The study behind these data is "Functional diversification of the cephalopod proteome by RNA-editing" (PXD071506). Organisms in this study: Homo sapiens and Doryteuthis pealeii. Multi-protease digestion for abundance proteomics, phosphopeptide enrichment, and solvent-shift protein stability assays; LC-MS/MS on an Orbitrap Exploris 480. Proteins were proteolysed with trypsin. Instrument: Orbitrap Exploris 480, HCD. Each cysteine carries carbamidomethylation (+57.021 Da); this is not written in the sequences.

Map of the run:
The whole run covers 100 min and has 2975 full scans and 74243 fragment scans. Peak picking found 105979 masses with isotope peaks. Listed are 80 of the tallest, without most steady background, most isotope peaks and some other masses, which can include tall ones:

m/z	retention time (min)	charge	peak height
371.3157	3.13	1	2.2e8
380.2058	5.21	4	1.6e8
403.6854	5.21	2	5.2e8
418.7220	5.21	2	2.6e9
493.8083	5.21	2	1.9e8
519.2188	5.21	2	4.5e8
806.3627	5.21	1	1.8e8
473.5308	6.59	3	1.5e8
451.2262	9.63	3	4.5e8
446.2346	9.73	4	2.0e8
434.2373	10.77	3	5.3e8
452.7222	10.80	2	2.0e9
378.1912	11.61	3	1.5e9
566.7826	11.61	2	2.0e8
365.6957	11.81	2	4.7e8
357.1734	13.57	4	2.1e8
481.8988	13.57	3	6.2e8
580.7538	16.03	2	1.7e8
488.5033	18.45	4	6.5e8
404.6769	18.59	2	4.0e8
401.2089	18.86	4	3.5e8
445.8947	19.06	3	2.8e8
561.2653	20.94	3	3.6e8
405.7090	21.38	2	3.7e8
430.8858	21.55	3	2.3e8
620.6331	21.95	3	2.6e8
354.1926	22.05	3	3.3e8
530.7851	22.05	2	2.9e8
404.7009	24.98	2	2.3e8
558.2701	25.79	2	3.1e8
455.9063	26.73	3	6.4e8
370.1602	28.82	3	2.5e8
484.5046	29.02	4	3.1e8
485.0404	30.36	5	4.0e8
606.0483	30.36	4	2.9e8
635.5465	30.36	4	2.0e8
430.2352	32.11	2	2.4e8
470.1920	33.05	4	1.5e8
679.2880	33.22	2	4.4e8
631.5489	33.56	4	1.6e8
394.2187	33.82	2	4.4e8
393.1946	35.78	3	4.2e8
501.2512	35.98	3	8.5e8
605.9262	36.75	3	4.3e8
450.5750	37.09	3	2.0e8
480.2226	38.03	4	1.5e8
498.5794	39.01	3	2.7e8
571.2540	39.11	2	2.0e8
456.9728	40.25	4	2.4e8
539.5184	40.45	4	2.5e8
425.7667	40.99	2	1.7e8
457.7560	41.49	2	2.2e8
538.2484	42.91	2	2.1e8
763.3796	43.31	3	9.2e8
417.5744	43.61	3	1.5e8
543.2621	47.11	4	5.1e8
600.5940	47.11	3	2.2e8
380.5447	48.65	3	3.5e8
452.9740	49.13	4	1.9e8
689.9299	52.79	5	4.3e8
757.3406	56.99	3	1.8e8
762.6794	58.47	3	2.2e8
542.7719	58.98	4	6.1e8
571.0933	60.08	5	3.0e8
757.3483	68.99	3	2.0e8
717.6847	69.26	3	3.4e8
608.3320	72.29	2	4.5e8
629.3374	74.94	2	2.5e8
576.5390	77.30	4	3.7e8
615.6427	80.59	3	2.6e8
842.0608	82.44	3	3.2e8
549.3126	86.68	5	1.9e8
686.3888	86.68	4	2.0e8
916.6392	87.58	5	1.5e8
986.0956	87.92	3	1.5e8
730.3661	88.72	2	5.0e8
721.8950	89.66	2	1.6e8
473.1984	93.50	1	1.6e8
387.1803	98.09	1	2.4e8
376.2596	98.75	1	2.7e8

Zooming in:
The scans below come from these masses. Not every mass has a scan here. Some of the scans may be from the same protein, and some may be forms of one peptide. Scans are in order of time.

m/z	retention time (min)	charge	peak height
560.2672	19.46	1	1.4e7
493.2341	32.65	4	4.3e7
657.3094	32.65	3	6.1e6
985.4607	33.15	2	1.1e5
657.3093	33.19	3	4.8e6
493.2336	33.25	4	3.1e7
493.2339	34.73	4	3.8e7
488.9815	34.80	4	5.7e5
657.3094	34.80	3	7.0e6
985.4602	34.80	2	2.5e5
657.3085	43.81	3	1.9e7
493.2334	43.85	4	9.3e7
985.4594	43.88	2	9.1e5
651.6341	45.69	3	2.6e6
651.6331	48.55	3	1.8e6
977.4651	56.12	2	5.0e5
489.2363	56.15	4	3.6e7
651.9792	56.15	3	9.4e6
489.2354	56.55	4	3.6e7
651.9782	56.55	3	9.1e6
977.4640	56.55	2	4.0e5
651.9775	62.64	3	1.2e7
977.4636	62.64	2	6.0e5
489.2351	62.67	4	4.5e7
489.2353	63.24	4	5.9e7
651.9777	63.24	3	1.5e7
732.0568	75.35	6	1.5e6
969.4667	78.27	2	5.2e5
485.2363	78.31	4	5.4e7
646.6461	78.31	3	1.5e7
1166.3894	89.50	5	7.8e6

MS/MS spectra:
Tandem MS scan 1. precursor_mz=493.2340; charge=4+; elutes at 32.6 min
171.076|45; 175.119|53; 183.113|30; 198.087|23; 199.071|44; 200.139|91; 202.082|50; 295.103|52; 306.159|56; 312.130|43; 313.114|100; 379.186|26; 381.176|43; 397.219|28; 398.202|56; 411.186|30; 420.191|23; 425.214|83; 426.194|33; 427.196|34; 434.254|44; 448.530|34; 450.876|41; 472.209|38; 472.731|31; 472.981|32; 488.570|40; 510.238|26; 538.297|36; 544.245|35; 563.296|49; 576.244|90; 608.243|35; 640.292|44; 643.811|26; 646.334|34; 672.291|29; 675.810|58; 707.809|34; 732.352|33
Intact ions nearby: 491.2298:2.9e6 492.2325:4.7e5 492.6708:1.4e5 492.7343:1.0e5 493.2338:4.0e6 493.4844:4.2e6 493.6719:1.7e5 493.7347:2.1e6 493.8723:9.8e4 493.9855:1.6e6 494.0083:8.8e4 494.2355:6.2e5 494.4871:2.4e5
Fragment annotation:
y1	175.119
y2	306.159
y3	434.254
y4	563.296
y6^2+	420.191
y9^2+	608.243
y10^2+	672.291
y10^3+	448.530
y11^2+	707.809
y11^3+	472.209
y5-CH4SO	646.334
y6-H2O^2+	411.186
y9-CH4SO^2+	576.244
y10-CH4SO^2+	640.292
y11-CH4SO^2+	675.810
b2-H2O	198.087
b2-NH3	199.071
b3-H2O	312.130
b3-NH3	313.114
b4-H2O	425.214
b4-NH3	426.194
b5-H2O	538.297
AK internal	200.139
SN internal	202.082
Peptide call: QSNILAKM(ox)NDEM(ox)EKMR (0.99)
Source protein: 70 kDa neurofilament protein (Q01241, Doryteuthis pealeii)

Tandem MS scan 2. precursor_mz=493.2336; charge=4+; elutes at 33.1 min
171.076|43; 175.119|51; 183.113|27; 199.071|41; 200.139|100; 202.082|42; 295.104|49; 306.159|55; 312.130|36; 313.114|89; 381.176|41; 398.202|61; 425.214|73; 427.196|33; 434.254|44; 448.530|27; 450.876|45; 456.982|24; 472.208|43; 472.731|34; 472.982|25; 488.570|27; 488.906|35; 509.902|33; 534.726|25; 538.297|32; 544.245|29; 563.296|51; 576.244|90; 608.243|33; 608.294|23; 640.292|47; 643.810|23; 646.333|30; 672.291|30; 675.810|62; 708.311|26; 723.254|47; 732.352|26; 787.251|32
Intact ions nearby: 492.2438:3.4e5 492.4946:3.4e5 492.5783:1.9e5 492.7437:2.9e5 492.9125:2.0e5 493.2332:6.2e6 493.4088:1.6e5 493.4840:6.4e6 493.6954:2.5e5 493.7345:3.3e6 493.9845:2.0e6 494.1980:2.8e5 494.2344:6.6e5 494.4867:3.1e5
Same precursor as scan 1. Shared peaks include that scan's y1, y2, y3, y4, y9^2+, y10^2+, y10^3+ and y11^3+.
Fragment annotation:
y1	175.119
y2	306.159
y3	434.254
y4	563.296
y8^2+	534.726
y9^2+	608.243
y10^2+	672.291
y10^3+	448.530
y11^3+	472.208
y12^3+	509.902
y5-CH4SO	646.333
y9-CH4SO^2+	576.244
y10-CH4SO^2+	640.292
b2-NH3	199.071
b3-H2O	312.130
b3-NH3	313.114
b4-H2O	425.214
b5-H2O	538.297
Peptide call: QSNILAKM(ox)NDEM(ox)EKMR (0.99)
Source protein: 70 kDa neurofilament protein (Q01241, Doryteuthis pealeii)

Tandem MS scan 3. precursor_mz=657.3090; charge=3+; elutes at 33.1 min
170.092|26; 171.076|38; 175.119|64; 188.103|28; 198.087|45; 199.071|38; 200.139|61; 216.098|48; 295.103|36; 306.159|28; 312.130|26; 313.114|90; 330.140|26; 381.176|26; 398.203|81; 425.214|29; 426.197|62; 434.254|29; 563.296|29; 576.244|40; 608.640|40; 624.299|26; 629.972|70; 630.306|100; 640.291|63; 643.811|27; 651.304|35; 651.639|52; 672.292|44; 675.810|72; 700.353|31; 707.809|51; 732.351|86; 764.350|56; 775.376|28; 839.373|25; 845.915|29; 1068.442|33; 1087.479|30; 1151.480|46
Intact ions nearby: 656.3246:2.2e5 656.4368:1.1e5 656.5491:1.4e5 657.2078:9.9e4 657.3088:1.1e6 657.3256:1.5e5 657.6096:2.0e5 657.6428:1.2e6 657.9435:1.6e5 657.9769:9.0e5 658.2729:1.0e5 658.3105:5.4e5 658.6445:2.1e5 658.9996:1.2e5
Same neutral mass as scan 2, in a different charge state and at about the same time. The peaks in common include that scan's y1, y2, y3, y4 and y10^2+.
Fragment annotation:
y1	175.119
y2	306.159
y3	434.254
y4	563.296
y6	839.373
y8	1068.442
y10^2+	672.292
y11^2+	707.809
y12^2+	764.350
b2	216.098
b3	330.140
y6-CH4SO	775.376
y9-CH4SO	1151.480
y10-CH4SO^2+	640.291
y11-CH4SO^2+	675.810
y12-CH4SO^2+	732.351
b2-H2O	198.087
b2-NH3	199.071
b3-H2O	312.130
b3-NH3	313.114
b4-H2O	425.214
b4-NH3	426.197
a2	188.103
precursor-H2O^3+	651.304
precursor-NH3^3+	651.639
AK internal	200.139
Peptide call: QSNILAKM(ox)NDEM(ox)EKMR (0.99)
Source protein: 70 kDa neurofilament protein (Q01241, Doryteuthis pealeii)

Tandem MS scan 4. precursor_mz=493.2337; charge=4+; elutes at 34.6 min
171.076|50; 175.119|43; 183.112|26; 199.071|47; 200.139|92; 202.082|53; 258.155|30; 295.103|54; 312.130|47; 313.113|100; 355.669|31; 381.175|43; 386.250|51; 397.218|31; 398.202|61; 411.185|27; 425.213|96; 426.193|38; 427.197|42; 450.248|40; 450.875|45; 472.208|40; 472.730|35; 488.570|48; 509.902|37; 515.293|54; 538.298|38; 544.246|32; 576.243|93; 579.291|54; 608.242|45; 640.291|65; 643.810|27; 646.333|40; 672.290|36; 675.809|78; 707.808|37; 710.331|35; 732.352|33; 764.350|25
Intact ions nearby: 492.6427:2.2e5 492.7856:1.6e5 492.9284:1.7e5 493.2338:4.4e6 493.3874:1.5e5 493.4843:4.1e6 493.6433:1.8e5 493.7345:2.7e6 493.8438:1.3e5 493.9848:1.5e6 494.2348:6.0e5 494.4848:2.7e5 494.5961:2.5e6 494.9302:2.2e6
Same precursor as scan 2, but 2 min later. A modification may sit on another residue here, which would move the fragments between the two sites. Recurring here: scan 2's y1, y9^2+, y10^2+, y11^3+ and y12^3+.
Fragment annotation:
y1	175.119
y3	450.248
y4	579.291
y5	710.331
y5^2+	355.669
y9^2+	608.242
y10^2+	672.290
y11^2+	707.808
y11^3+	472.208
y12^2+	764.350
y12^3+	509.902
y2-CH4SO	258.155
y3-CH4SO	386.250
y4-CH4SO	515.293
y5-CH4SO	646.333
y6-H2O^2+	411.185
y9-CH4SO^2+	576.243
y10-CH4SO^2+	640.291
y11-CH4SO^2+	675.809
y12-CH4SO^2+	732.352
b2-NH3	199.071
b3-H2O	312.130
b3-NH3	313.113
b4-H2O	425.213
b4-NH3	426.193
b5-H2O	538.298
AK internal	200.139
SN internal	202.082
Peptide call: QSNILAKM(ox)NDEMEKM(ox)R (0.98)
Source protein: 70 kDa neurofilament protein (Q01241, Doryteuthis pealeii)

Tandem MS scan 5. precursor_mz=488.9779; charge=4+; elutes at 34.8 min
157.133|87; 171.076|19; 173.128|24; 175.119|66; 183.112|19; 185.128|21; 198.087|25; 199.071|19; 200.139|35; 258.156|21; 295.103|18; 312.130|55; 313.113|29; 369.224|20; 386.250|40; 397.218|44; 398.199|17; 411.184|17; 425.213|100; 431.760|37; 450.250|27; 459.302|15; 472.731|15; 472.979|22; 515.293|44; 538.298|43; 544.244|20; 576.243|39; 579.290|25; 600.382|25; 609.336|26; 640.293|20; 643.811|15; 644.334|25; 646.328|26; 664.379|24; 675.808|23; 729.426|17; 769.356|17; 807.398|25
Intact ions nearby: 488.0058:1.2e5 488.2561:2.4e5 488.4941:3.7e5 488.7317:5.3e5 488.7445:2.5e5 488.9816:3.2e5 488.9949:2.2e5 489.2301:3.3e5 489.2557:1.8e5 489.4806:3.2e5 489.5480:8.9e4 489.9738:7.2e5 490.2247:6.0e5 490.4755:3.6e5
Fragment annotation:
y1	175.119
y3	450.250
y4	579.290
b2	199.071
b3	313.113
y2-CH4SO	258.156
y3-CH4SO	386.250
y4-CH4SO	515.293
b3-H2O	295.103
a2	171.076
precursor-CH4SO^4+	472.979
Peptide call: (pyro)-QSNILAKMNDEM(ox)EKM(ox)R (0.50); alternatively (pyro)-QSNILAKM(ox)NDEMEKM(ox)R (0.40)
Source protein: 70 kDa neurofilament protein (Q01241, Doryteuthis pealeii)

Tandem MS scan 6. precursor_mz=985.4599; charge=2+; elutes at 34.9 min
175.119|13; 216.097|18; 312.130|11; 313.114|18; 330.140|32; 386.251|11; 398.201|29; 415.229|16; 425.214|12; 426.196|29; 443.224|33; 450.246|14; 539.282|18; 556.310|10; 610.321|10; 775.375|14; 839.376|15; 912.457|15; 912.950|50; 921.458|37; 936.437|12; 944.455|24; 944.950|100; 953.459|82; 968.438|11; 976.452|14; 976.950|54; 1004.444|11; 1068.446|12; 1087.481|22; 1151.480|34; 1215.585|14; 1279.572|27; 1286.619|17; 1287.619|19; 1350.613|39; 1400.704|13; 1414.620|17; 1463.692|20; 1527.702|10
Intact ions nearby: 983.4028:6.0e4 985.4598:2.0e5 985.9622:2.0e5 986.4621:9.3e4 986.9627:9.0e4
The same neutral mass as scan 3, in a different charge state, but 2 min later. A modification may sit on another residue here, which would move the fragments between the two sites. The peaks in common include scan 3's b2, b3, y1, y6 and y8.
Fragment annotation:
y1	175.119
y3	450.246
y6	839.376
y8	1068.446
y11	1414.620
y12	1527.702
b2	216.097
b3	330.140
b4	443.224
b5	556.310
y3-CH4SO	386.251
y6-CH4SO	775.375
y8-CH4SO	1004.444
y9-CH4SO	1151.480
y10-CH4SO	1279.572
y11-CH4SO	1350.613
y12-CH4SO	1463.692
b3-H2O	312.130
b3-NH3	313.114
b4-H2O	425.214
b4-NH3	426.196
b5-NH3	539.282
b6-NH3	610.321
a4	415.229
precursor-CH4SO^2+	953.459
precursor-H2O^2+	976.452
precursor-NH3^2+	976.950
Peptide call: QSNILAKM(ox)NDEMEKM(ox)R (0.85); alternatively QSNILAKM(ox)NDEM(ox)EKMR (0.10)
Source protein: 70 kDa neurofilament protein (Q01241, Doryteuthis pealeii)

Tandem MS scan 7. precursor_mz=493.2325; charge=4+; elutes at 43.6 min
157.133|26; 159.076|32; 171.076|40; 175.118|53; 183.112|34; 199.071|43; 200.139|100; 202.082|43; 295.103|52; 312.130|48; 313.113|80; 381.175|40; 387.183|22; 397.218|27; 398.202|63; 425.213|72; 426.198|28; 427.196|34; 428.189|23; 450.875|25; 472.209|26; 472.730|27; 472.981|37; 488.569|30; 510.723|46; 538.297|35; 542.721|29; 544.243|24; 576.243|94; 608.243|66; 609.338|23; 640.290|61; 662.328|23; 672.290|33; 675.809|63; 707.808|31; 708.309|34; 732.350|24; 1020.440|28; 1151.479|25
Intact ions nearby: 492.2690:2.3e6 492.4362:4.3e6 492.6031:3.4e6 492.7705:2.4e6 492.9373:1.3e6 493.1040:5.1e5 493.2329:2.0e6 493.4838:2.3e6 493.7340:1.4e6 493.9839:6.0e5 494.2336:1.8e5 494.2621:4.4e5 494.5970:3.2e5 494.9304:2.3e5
The same neutral mass as scan 3, in a different charge state, but 10 min later. A modification may sit on another residue here, which would move the fragments between the two sites. The peaks in common include scan 3's y1, y10^2+ and y11^2+.
Fragment annotation:
y1	175.118
y6^2+	428.189
y8^2+	542.721
y9^2+	608.243
y10^2+	672.290
y11^2+	707.808
y11^3+	472.209
y5-CH4SO	662.328
y5-H2O	708.309
y8-CH4SO	1020.440
y8-CH4SO^2+	510.723
y9-CH4SO	1151.479
y9-CH4SO^2+	576.243
y10-CH4SO^2+	640.290
y11-CH4SO^2+	675.809
b2-NH3	199.071
b3-H2O	312.130
b3-NH3	313.113
b4-H2O	425.213
b4-NH3	426.198
b5-H2O	538.297
b6-H2O	609.338
Peptide call: QSNILAKMNDEM(ox)EKM(ox)R (0.90)
Source protein: 70 kDa neurofilament protein (Q01241, Doryteuthis pealeii)

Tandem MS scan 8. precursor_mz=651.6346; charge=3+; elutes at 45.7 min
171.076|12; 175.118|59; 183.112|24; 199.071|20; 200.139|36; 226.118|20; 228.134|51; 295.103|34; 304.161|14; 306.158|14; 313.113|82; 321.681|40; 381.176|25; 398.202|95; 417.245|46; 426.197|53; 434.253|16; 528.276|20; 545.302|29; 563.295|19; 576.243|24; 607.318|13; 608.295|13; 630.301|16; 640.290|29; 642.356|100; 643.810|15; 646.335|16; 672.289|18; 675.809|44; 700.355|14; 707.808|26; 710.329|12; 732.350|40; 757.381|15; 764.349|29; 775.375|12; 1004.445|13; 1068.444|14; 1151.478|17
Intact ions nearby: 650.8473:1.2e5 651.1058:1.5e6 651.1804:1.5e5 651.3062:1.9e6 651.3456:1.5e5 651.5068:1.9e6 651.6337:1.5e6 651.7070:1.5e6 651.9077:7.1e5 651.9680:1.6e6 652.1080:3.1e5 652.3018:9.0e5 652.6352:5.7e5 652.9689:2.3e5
Relative to scan 7, the neutral mass is about 17.02 Da lighter. Recurring here: scan 7's y1, y10^2+ and y11^2+.
Fragment annotation:
y1	175.118
y2	306.158
y3	434.253
y4	563.295
y5	710.329
y8	1068.444
y10^2+	672.289
y11^2+	707.808
y12^2+	764.349
b2	199.071
b3	313.113
b4	426.197
y5-CH4SO	646.335
y6-CH4SO	775.375
y8-CH4SO	1004.445
y9-CH4SO	1151.478
y10-CH4SO^2+	640.290
y11-CH4SO^2+	675.809
y12-CH4SO^2+	732.350
b3-H2O	295.103
a2	171.076
a4	398.202
precursor-CH4SO^3+	630.301
Peptide call: (pyro)-QSNILAKM(ox)NDEM(ox)EKMR (0.99)
Source protein: 70 kDa neurofilament protein (Q01241, Doryteuthis pealeii)

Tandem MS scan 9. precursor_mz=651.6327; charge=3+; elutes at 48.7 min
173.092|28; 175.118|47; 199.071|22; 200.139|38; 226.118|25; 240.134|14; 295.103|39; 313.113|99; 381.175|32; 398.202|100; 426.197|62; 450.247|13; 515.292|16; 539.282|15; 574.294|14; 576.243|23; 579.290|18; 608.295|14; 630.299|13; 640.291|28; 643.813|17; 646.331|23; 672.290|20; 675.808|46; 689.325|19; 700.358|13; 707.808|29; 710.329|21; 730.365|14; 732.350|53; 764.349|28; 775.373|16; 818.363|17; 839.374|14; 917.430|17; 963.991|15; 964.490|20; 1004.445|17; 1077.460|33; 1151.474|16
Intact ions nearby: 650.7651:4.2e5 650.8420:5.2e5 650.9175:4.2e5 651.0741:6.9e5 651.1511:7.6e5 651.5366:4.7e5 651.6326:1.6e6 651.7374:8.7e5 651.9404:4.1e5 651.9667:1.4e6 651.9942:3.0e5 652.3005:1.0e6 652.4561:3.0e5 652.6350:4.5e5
The same precursor as scan 8, but 3 min later. A modification may sit on another residue here, which would move the fragments between the two sites. Shared peaks include scan 8's b2, b3, b4, y1, y5, y10^2+, y11^2+ and y12^2+.
Fragment annotation:
y1	175.118
y3	450.247
y4	579.290
y5	710.329
y6	839.374
y10^2+	672.290
y11^2+	707.808
y12^2+	764.349
b2	199.071
b3	313.113
b4	426.197
b5	539.282
y4-CH4SO	515.292
y5-CH4SO	646.331
y6-CH4SO	775.373
y8-CH4SO	1004.445
y9-CH4SO	1151.474
y10-CH4SO^2+	640.291
y11-CH4SO^2+	675.808
y12-CH4SO^2+	732.350
b3-H2O	295.103
a4	398.202
precursor-CH4SO^3+	630.299
Peptide call: (pyro)-QSNILAKM(ox)NDEMEKM(ox)R (0.99)
Source protein: 70 kDa neurofilament protein (Q01241, Doryteuthis pealeii)

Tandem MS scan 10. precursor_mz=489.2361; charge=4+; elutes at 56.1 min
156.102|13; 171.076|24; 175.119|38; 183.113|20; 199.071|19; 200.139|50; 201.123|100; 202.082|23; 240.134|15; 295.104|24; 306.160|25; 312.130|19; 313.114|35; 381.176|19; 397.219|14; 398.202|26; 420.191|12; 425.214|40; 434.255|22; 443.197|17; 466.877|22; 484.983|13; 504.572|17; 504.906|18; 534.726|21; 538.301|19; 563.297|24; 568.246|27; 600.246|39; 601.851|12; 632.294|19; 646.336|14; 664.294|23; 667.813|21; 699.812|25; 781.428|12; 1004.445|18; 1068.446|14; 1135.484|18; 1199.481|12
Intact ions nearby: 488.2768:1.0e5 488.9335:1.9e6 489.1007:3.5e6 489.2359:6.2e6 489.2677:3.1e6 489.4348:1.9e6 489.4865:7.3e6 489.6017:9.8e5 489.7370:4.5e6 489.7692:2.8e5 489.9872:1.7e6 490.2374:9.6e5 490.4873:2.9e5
Against scan 7, the neutral mass is about 15.99 Da lighter. The peaks in common include that scan's y1. Moved by the same mass, divided by the ion's charge: that scan's y6^2+ to 420.191, y8^2+ to 534.726, y9^2+ to 600.246, y10^2+ to 664.294, y11^2+ to 699.812.
Fragment annotation:
y1	175.119
y2	306.160
y3	434.255
y4	563.297
y6^2+	420.191
y8	1068.446
y8^2+	534.726
y9	1199.481
y9^2+	600.246
y10^2+	664.294
y10^3+	443.197
y11^2+	699.812
y11^3+	466.877
y12^3+	504.572
y5-CH4SO	646.336
y8-CH4SO	1004.445
y9-CH4SO	1135.484
y9-CH4SO^2+	568.246
y10-CH4SO^2+	632.294
y11-CH4SO^2+	667.813
b2-NH3	199.071
b3-H2O	312.130
b3-NH3	313.114
b4-H2O	425.214
b5-H2O	538.301
precursor-NH3^4+	484.983
AK internal	200.139
SN internal	202.082
y12^3+ M+1	504.906
Peptide call: QSNILAKMNDEM(ox)EKMR (0.99)
Source protein: 70 kDa neurofilament protein (Q01241, Doryteuthis pealeii)

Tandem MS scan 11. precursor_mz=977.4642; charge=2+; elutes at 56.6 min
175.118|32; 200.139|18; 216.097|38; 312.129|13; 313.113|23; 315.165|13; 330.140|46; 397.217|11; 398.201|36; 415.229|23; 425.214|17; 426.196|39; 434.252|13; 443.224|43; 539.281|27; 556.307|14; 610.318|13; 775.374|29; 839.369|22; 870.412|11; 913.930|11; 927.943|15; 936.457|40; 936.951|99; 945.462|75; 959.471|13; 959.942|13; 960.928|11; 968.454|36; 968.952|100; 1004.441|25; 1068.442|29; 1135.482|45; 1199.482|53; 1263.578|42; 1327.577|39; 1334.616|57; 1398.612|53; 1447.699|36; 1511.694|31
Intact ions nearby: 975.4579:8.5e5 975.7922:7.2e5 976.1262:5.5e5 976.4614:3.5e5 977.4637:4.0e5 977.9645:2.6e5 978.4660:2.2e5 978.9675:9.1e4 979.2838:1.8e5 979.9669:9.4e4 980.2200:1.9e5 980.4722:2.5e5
The same neutral mass as scan 10, at another charge. Shared peaks include that scan's y1, y3, y8 and y9.
Fragment annotation:
y1	175.118
y3	434.252
y6	839.369
y8	1068.442
y9	1199.482
y10	1327.577
y11	1398.612
y12	1511.694
b2	216.097
b3	330.140
b4	443.224
b5	556.307
y6-CH4SO	775.374
y8-CH4SO	1004.441
y9-CH4SO	1135.482
y10-CH4SO	1263.578
y11-CH4SO	1334.616
y12-CH4SO	1447.699
b3-H2O	312.129
b3-NH3	313.113
b4-H2O	425.214
b4-NH3	426.196
b5-NH3	539.281
b6-NH3	610.318
a4	415.229
precursor-CH4SO^2+	945.462
precursor-H2O^2+	968.454
precursor-NH3^2+	968.952
AK internal	200.139
SNI internal	315.165
Peptide call: QSNILAKMNDEM(ox)EKMR (0.95)
Source protein: 70 kDa neurofilament protein (Q01241, Doryteuthis pealeii)

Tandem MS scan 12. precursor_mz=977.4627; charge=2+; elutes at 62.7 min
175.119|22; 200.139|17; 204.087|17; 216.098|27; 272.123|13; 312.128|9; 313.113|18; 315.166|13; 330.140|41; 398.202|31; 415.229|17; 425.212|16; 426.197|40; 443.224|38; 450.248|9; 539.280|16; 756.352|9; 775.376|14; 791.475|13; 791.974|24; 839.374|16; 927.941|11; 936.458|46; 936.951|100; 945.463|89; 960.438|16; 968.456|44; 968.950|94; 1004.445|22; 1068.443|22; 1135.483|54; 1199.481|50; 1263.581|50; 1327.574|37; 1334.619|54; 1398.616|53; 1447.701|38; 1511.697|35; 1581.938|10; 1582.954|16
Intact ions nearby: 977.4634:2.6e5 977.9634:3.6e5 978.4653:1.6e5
Same precursor as scan 11, but 6 min later. A modification may sit on another residue here, which would move the fragments between the two sites. Recurring here: that scan's b4, y1, y6, y8, y9, y10, y11 and y12.
Fragment annotation:
y1	175.119
y3	450.248
y6	839.374
y8	1068.443
y9	1199.481
y10	1327.574
y11	1398.616
y12	1511.697
y12^2+	756.352
b2	216.098
b3	330.140
b4	443.224
y6-CH4SO	775.376
y8-CH4SO	1004.445
y9-CH4SO	1135.483
y10-CH4SO	1263.581
y11-CH4SO	1334.619
y12-CH4SO	1447.701
b3-H2O	312.128
b3-NH3	313.113
b4-H2O	425.212
b4-NH3	426.197
b5-NH3	539.280
a4	415.229
precursor-CH4SO^2+	945.463
precursor-H2O^2+	968.456
precursor-NH3^2+	968.950
AK internal	200.139
SNI internal	315.166
Peptide call: QSNILAKMNDEMEKM(ox)R (0.90); alternatively QSNILAKMNDEM(ox)EKMR (0.10)
Source protein: 70 kDa neurofilament protein (Q01241, Doryteuthis pealeii)

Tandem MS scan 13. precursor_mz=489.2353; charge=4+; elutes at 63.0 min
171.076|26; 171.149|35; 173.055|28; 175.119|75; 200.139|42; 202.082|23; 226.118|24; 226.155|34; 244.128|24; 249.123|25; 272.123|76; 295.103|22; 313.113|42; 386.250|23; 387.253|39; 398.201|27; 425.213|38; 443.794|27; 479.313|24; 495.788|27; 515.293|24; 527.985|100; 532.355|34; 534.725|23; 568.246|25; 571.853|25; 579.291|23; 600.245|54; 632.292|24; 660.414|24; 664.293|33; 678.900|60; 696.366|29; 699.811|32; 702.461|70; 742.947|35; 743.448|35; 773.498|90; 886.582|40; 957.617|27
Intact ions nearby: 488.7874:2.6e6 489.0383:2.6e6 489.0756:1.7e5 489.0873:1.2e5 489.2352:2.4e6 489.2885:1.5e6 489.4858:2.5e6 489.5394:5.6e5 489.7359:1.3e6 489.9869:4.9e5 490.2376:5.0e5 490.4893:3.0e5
The same precursor as scan 10, but 7 min later. A modification may sit on another residue here, which would move the fragments between the two sites. Recurring here: that scan's y1, y8^2+, y9^2+, y10^2+ and y11^2+.
Fragment annotation:
y1	175.119
y4	579.291
y8^2+	534.725
y9^2+	600.245
y10^2+	664.293
y11^2+	699.811
y3-CH4SO	386.250
y4-CH4SO	515.293
y9-CH4SO^2+	568.246
y10-CH4SO^2+	632.292
b3-NH3	313.113
b4-H2O	425.213
Peptide call: QSNILAKMNDEMEKM(ox)R (0.75); alternatively QSNILAKMNDEM(ox)EKMR (0.10)
Source protein: 70 kDa neurofilament protein (Q01241, Doryteuthis pealeii)

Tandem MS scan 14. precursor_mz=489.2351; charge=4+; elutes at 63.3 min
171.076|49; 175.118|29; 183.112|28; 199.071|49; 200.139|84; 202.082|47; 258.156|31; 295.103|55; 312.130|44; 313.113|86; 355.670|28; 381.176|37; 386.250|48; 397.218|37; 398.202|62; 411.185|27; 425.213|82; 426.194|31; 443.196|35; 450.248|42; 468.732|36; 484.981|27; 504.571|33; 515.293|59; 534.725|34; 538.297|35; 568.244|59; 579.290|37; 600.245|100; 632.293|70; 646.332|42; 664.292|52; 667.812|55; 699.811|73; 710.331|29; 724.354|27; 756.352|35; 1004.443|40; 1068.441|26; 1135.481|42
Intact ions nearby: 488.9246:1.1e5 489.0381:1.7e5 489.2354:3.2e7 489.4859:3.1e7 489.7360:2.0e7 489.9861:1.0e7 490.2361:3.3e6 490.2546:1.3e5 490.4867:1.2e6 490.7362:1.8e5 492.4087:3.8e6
Same neutral mass as scan 12, in a different charge state. The peaks in common include scan 12's y1, y3, y8 and y12^2+.
Fragment annotation:
y1	175.118
y3	450.248
y4	579.290
y5	710.331
y5^2+	355.670
y8	1068.441
y8^2+	534.725
y9^2+	600.245
y10^2+	664.292
y10^3+	443.196
y11^2+	699.811
y12^2+	756.352
y12^3+	504.571
y2-CH4SO	258.156
y3-CH4SO	386.250
y4-CH4SO	515.293
y5-CH4SO	646.332
y6-H2O^2+	411.185
y8-CH4SO	1004.443
y9-CH4SO	1135.481
y9-CH4SO^2+	568.244
y10-CH4SO^2+	632.293
y11-CH4SO^2+	667.812
y12-CH4SO^2+	724.354
b2-NH3	199.071
b3-H2O	312.130
b3-NH3	313.113
b4-H2O	425.213
b4-NH3	426.194
b5-H2O	538.297
precursor-NH3^4+	484.981
AK internal	200.139
SN internal	202.082
Peptide call: QSNILAKMNDEMEKM(ox)R (0.99)
Source protein: 70 kDa neurofilament protein (Q01241, Doryteuthis pealeii)

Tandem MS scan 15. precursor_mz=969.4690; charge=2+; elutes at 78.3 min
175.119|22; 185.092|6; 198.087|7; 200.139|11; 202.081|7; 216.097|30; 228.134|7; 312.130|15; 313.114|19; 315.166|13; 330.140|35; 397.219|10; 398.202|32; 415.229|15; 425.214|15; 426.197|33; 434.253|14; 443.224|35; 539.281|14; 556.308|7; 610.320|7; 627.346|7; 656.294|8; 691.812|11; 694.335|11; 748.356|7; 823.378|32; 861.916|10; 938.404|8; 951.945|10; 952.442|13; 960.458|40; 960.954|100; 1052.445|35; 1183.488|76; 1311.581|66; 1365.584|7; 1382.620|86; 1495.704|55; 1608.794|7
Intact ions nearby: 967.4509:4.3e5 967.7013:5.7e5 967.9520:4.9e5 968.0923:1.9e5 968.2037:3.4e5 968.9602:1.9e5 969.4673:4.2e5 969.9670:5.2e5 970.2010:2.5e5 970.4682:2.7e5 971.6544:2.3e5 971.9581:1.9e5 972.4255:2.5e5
Against scan 12, this peptide measures about 15.99 Da lighter. Shared peaks include that scan's b2, b3, b4 and y1. Shifted by that mass: that scan's y3 to 434.253, y6 to 823.378, y8 to 1052.445, y9 to 1183.488, y10 to 1311.581.
Fragment annotation:
y1	175.119
y3	434.253
y5	694.335
y6	823.378
y7	938.404
y8	1052.445
y9	1183.488
y10	1311.581
y10^2+	656.294
y11	1382.620
y11^2+	691.812
y12	1495.704
y12^2+	748.356
y13	1608.794
y14^2+	861.916
b2	216.097
b3	330.140
b4	443.224
b5	556.308
b6	627.346
y11-NH3	1365.584
b2-H2O	198.087
b3-H2O	312.130
b3-NH3	313.114
b4-H2O	425.214
b4-NH3	426.197
b5-NH3	539.281
b6-NH3	610.320
a4	415.229
precursor-H2O^2+	960.458
precursor-NH3^2+	960.954
AK internal	200.139
SN internal	202.081
NI internal	228.134
SNI internal	315.166
Peptide call: QSNILAKMNDEMEKMR (0.99)
Source protein: 70 kDa neurofilament protein (Q01241, Doryteuthis pealeii)

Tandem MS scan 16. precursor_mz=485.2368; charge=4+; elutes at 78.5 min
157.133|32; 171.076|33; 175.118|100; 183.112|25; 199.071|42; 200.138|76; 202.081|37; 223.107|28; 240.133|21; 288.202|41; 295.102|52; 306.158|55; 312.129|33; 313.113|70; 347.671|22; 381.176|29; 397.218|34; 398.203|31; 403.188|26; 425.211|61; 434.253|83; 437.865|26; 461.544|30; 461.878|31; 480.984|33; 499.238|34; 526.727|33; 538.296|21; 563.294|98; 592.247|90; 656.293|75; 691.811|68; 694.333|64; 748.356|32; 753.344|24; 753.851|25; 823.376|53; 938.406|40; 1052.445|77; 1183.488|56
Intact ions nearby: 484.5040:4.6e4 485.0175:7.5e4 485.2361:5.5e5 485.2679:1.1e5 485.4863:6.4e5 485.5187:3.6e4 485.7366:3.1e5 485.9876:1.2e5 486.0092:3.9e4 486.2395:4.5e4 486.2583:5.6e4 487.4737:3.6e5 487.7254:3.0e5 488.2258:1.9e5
The same neutral mass as scan 15, in a different charge state and at about the same time. The peaks in common include that scan's y5, y6, y7, y8, y9, y10^2+, y11^2+ and y12^2+.
Fragment annotation:
y1	175.118
y2	306.158
y3	434.253
y4	563.294
y5	694.333
y5^2+	347.671
y6	823.376
y7	938.406
y8	1052.445
y8^2+	526.727
y9	1183.488
y9^2+	592.247
y10^2+	656.293
y10^3+	437.865
y11^2+	691.811
y11^3+	461.544
y12^2+	748.356
y12^3+	499.238
y6-H2O^2+	403.188
b2-NH3	199.071
b3-H2O	312.129
b3-NH3	313.113
b4-H2O	425.211
b5-H2O	538.296
AK internal	200.138
SN internal	202.081
y11^3+ M+1	461.878
Peptide call: QSNILAKMNDEMEKMR (0.99)
Source protein: 70 kDa neurofilament protein (Q01241, Doryteuthis pealeii)

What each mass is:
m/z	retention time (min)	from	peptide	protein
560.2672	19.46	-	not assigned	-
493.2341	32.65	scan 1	QSNILAKM(ox)NDEM(ox)EKMR	70 kDa neurofilament protein (Q01241)
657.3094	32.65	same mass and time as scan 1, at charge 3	QSNILAKM(ox)NDEM(ox)EKMR	70 kDa neurofilament protein (Q01241)
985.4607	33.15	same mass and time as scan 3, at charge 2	QSNILAKM(ox)NDEM(ox)EKMR	70 kDa neurofilament protein (Q01241)
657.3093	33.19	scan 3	QSNILAKM(ox)NDEM(ox)EKMR	70 kDa neurofilament protein (Q01241)
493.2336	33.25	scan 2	QSNILAKM(ox)NDEM(ox)EKMR	70 kDa neurofilament protein (Q01241)
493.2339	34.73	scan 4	QSNILAKM(ox)NDEMEKM(ox)R	70 kDa neurofilament protein (Q01241)
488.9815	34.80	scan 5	(pyro)-QSNILAKMNDEM(ox)EKM(ox)R (site uncertain)	70 kDa neurofilament protein (Q01241)
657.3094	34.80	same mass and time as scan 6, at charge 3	QSNILAKM(ox)NDEMEKM(ox)R (site uncertain)	70 kDa neurofilament protein (Q01241)
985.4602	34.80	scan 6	QSNILAKM(ox)NDEMEKM(ox)R (site uncertain)	70 kDa neurofilament protein (Q01241)
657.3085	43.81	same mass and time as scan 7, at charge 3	QSNILAKMNDEM(ox)EKM(ox)R	70 kDa neurofilament protein (Q01241)
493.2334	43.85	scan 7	QSNILAKMNDEM(ox)EKM(ox)R	70 kDa neurofilament protein (Q01241)
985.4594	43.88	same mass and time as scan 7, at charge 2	QSNILAKMNDEM(ox)EKM(ox)R	70 kDa neurofilament protein (Q01241)
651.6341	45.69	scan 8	(pyro)-QSNILAKM(ox)NDEM(ox)EKMR	70 kDa neurofilament protein (Q01241)
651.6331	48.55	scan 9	(pyro)-QSNILAKM(ox)NDEMEKM(ox)R	70 kDa neurofilament protein (Q01241)
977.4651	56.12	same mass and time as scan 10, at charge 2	QSNILAKMNDEM(ox)EKMR	70 kDa neurofilament protein (Q01241)
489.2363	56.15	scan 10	QSNILAKMNDEM(ox)EKMR	70 kDa neurofilament protein (Q01241)
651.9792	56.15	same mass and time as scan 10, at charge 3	QSNILAKMNDEM(ox)EKMR	70 kDa neurofilament protein (Q01241)
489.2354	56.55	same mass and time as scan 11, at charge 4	QSNILAKMNDEM(ox)EKMR	70 kDa neurofilament protein (Q01241)
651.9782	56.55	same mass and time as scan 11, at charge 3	QSNILAKMNDEM(ox)EKMR	70 kDa neurofilament protein (Q01241)
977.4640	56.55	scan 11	QSNILAKMNDEM(ox)EKMR	70 kDa neurofilament protein (Q01241)
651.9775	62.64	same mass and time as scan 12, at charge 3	QSNILAKMNDEMEKM(ox)R (site uncertain)	70 kDa neurofilament protein (Q01241)
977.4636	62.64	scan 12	QSNILAKMNDEMEKM(ox)R (site uncertain)	70 kDa neurofilament protein (Q01241)
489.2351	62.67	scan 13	QSNILAKMNDEMEKM(ox)R (site uncertain)	70 kDa neurofilament protein (Q01241)
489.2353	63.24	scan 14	QSNILAKMNDEMEKM(ox)R	70 kDa neurofilament protein (Q01241)
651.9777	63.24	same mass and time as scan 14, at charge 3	QSNILAKMNDEMEKM(ox)R	70 kDa neurofilament protein (Q01241)
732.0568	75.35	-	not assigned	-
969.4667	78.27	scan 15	QSNILAKMNDEMEKMR	70 kDa neurofilament protein (Q01241)
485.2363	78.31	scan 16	QSNILAKMNDEMEKMR	70 kDa neurofilament protein (Q01241)
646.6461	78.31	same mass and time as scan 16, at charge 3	QSNILAKMNDEMEKMR	70 kDa neurofilament protein (Q01241)
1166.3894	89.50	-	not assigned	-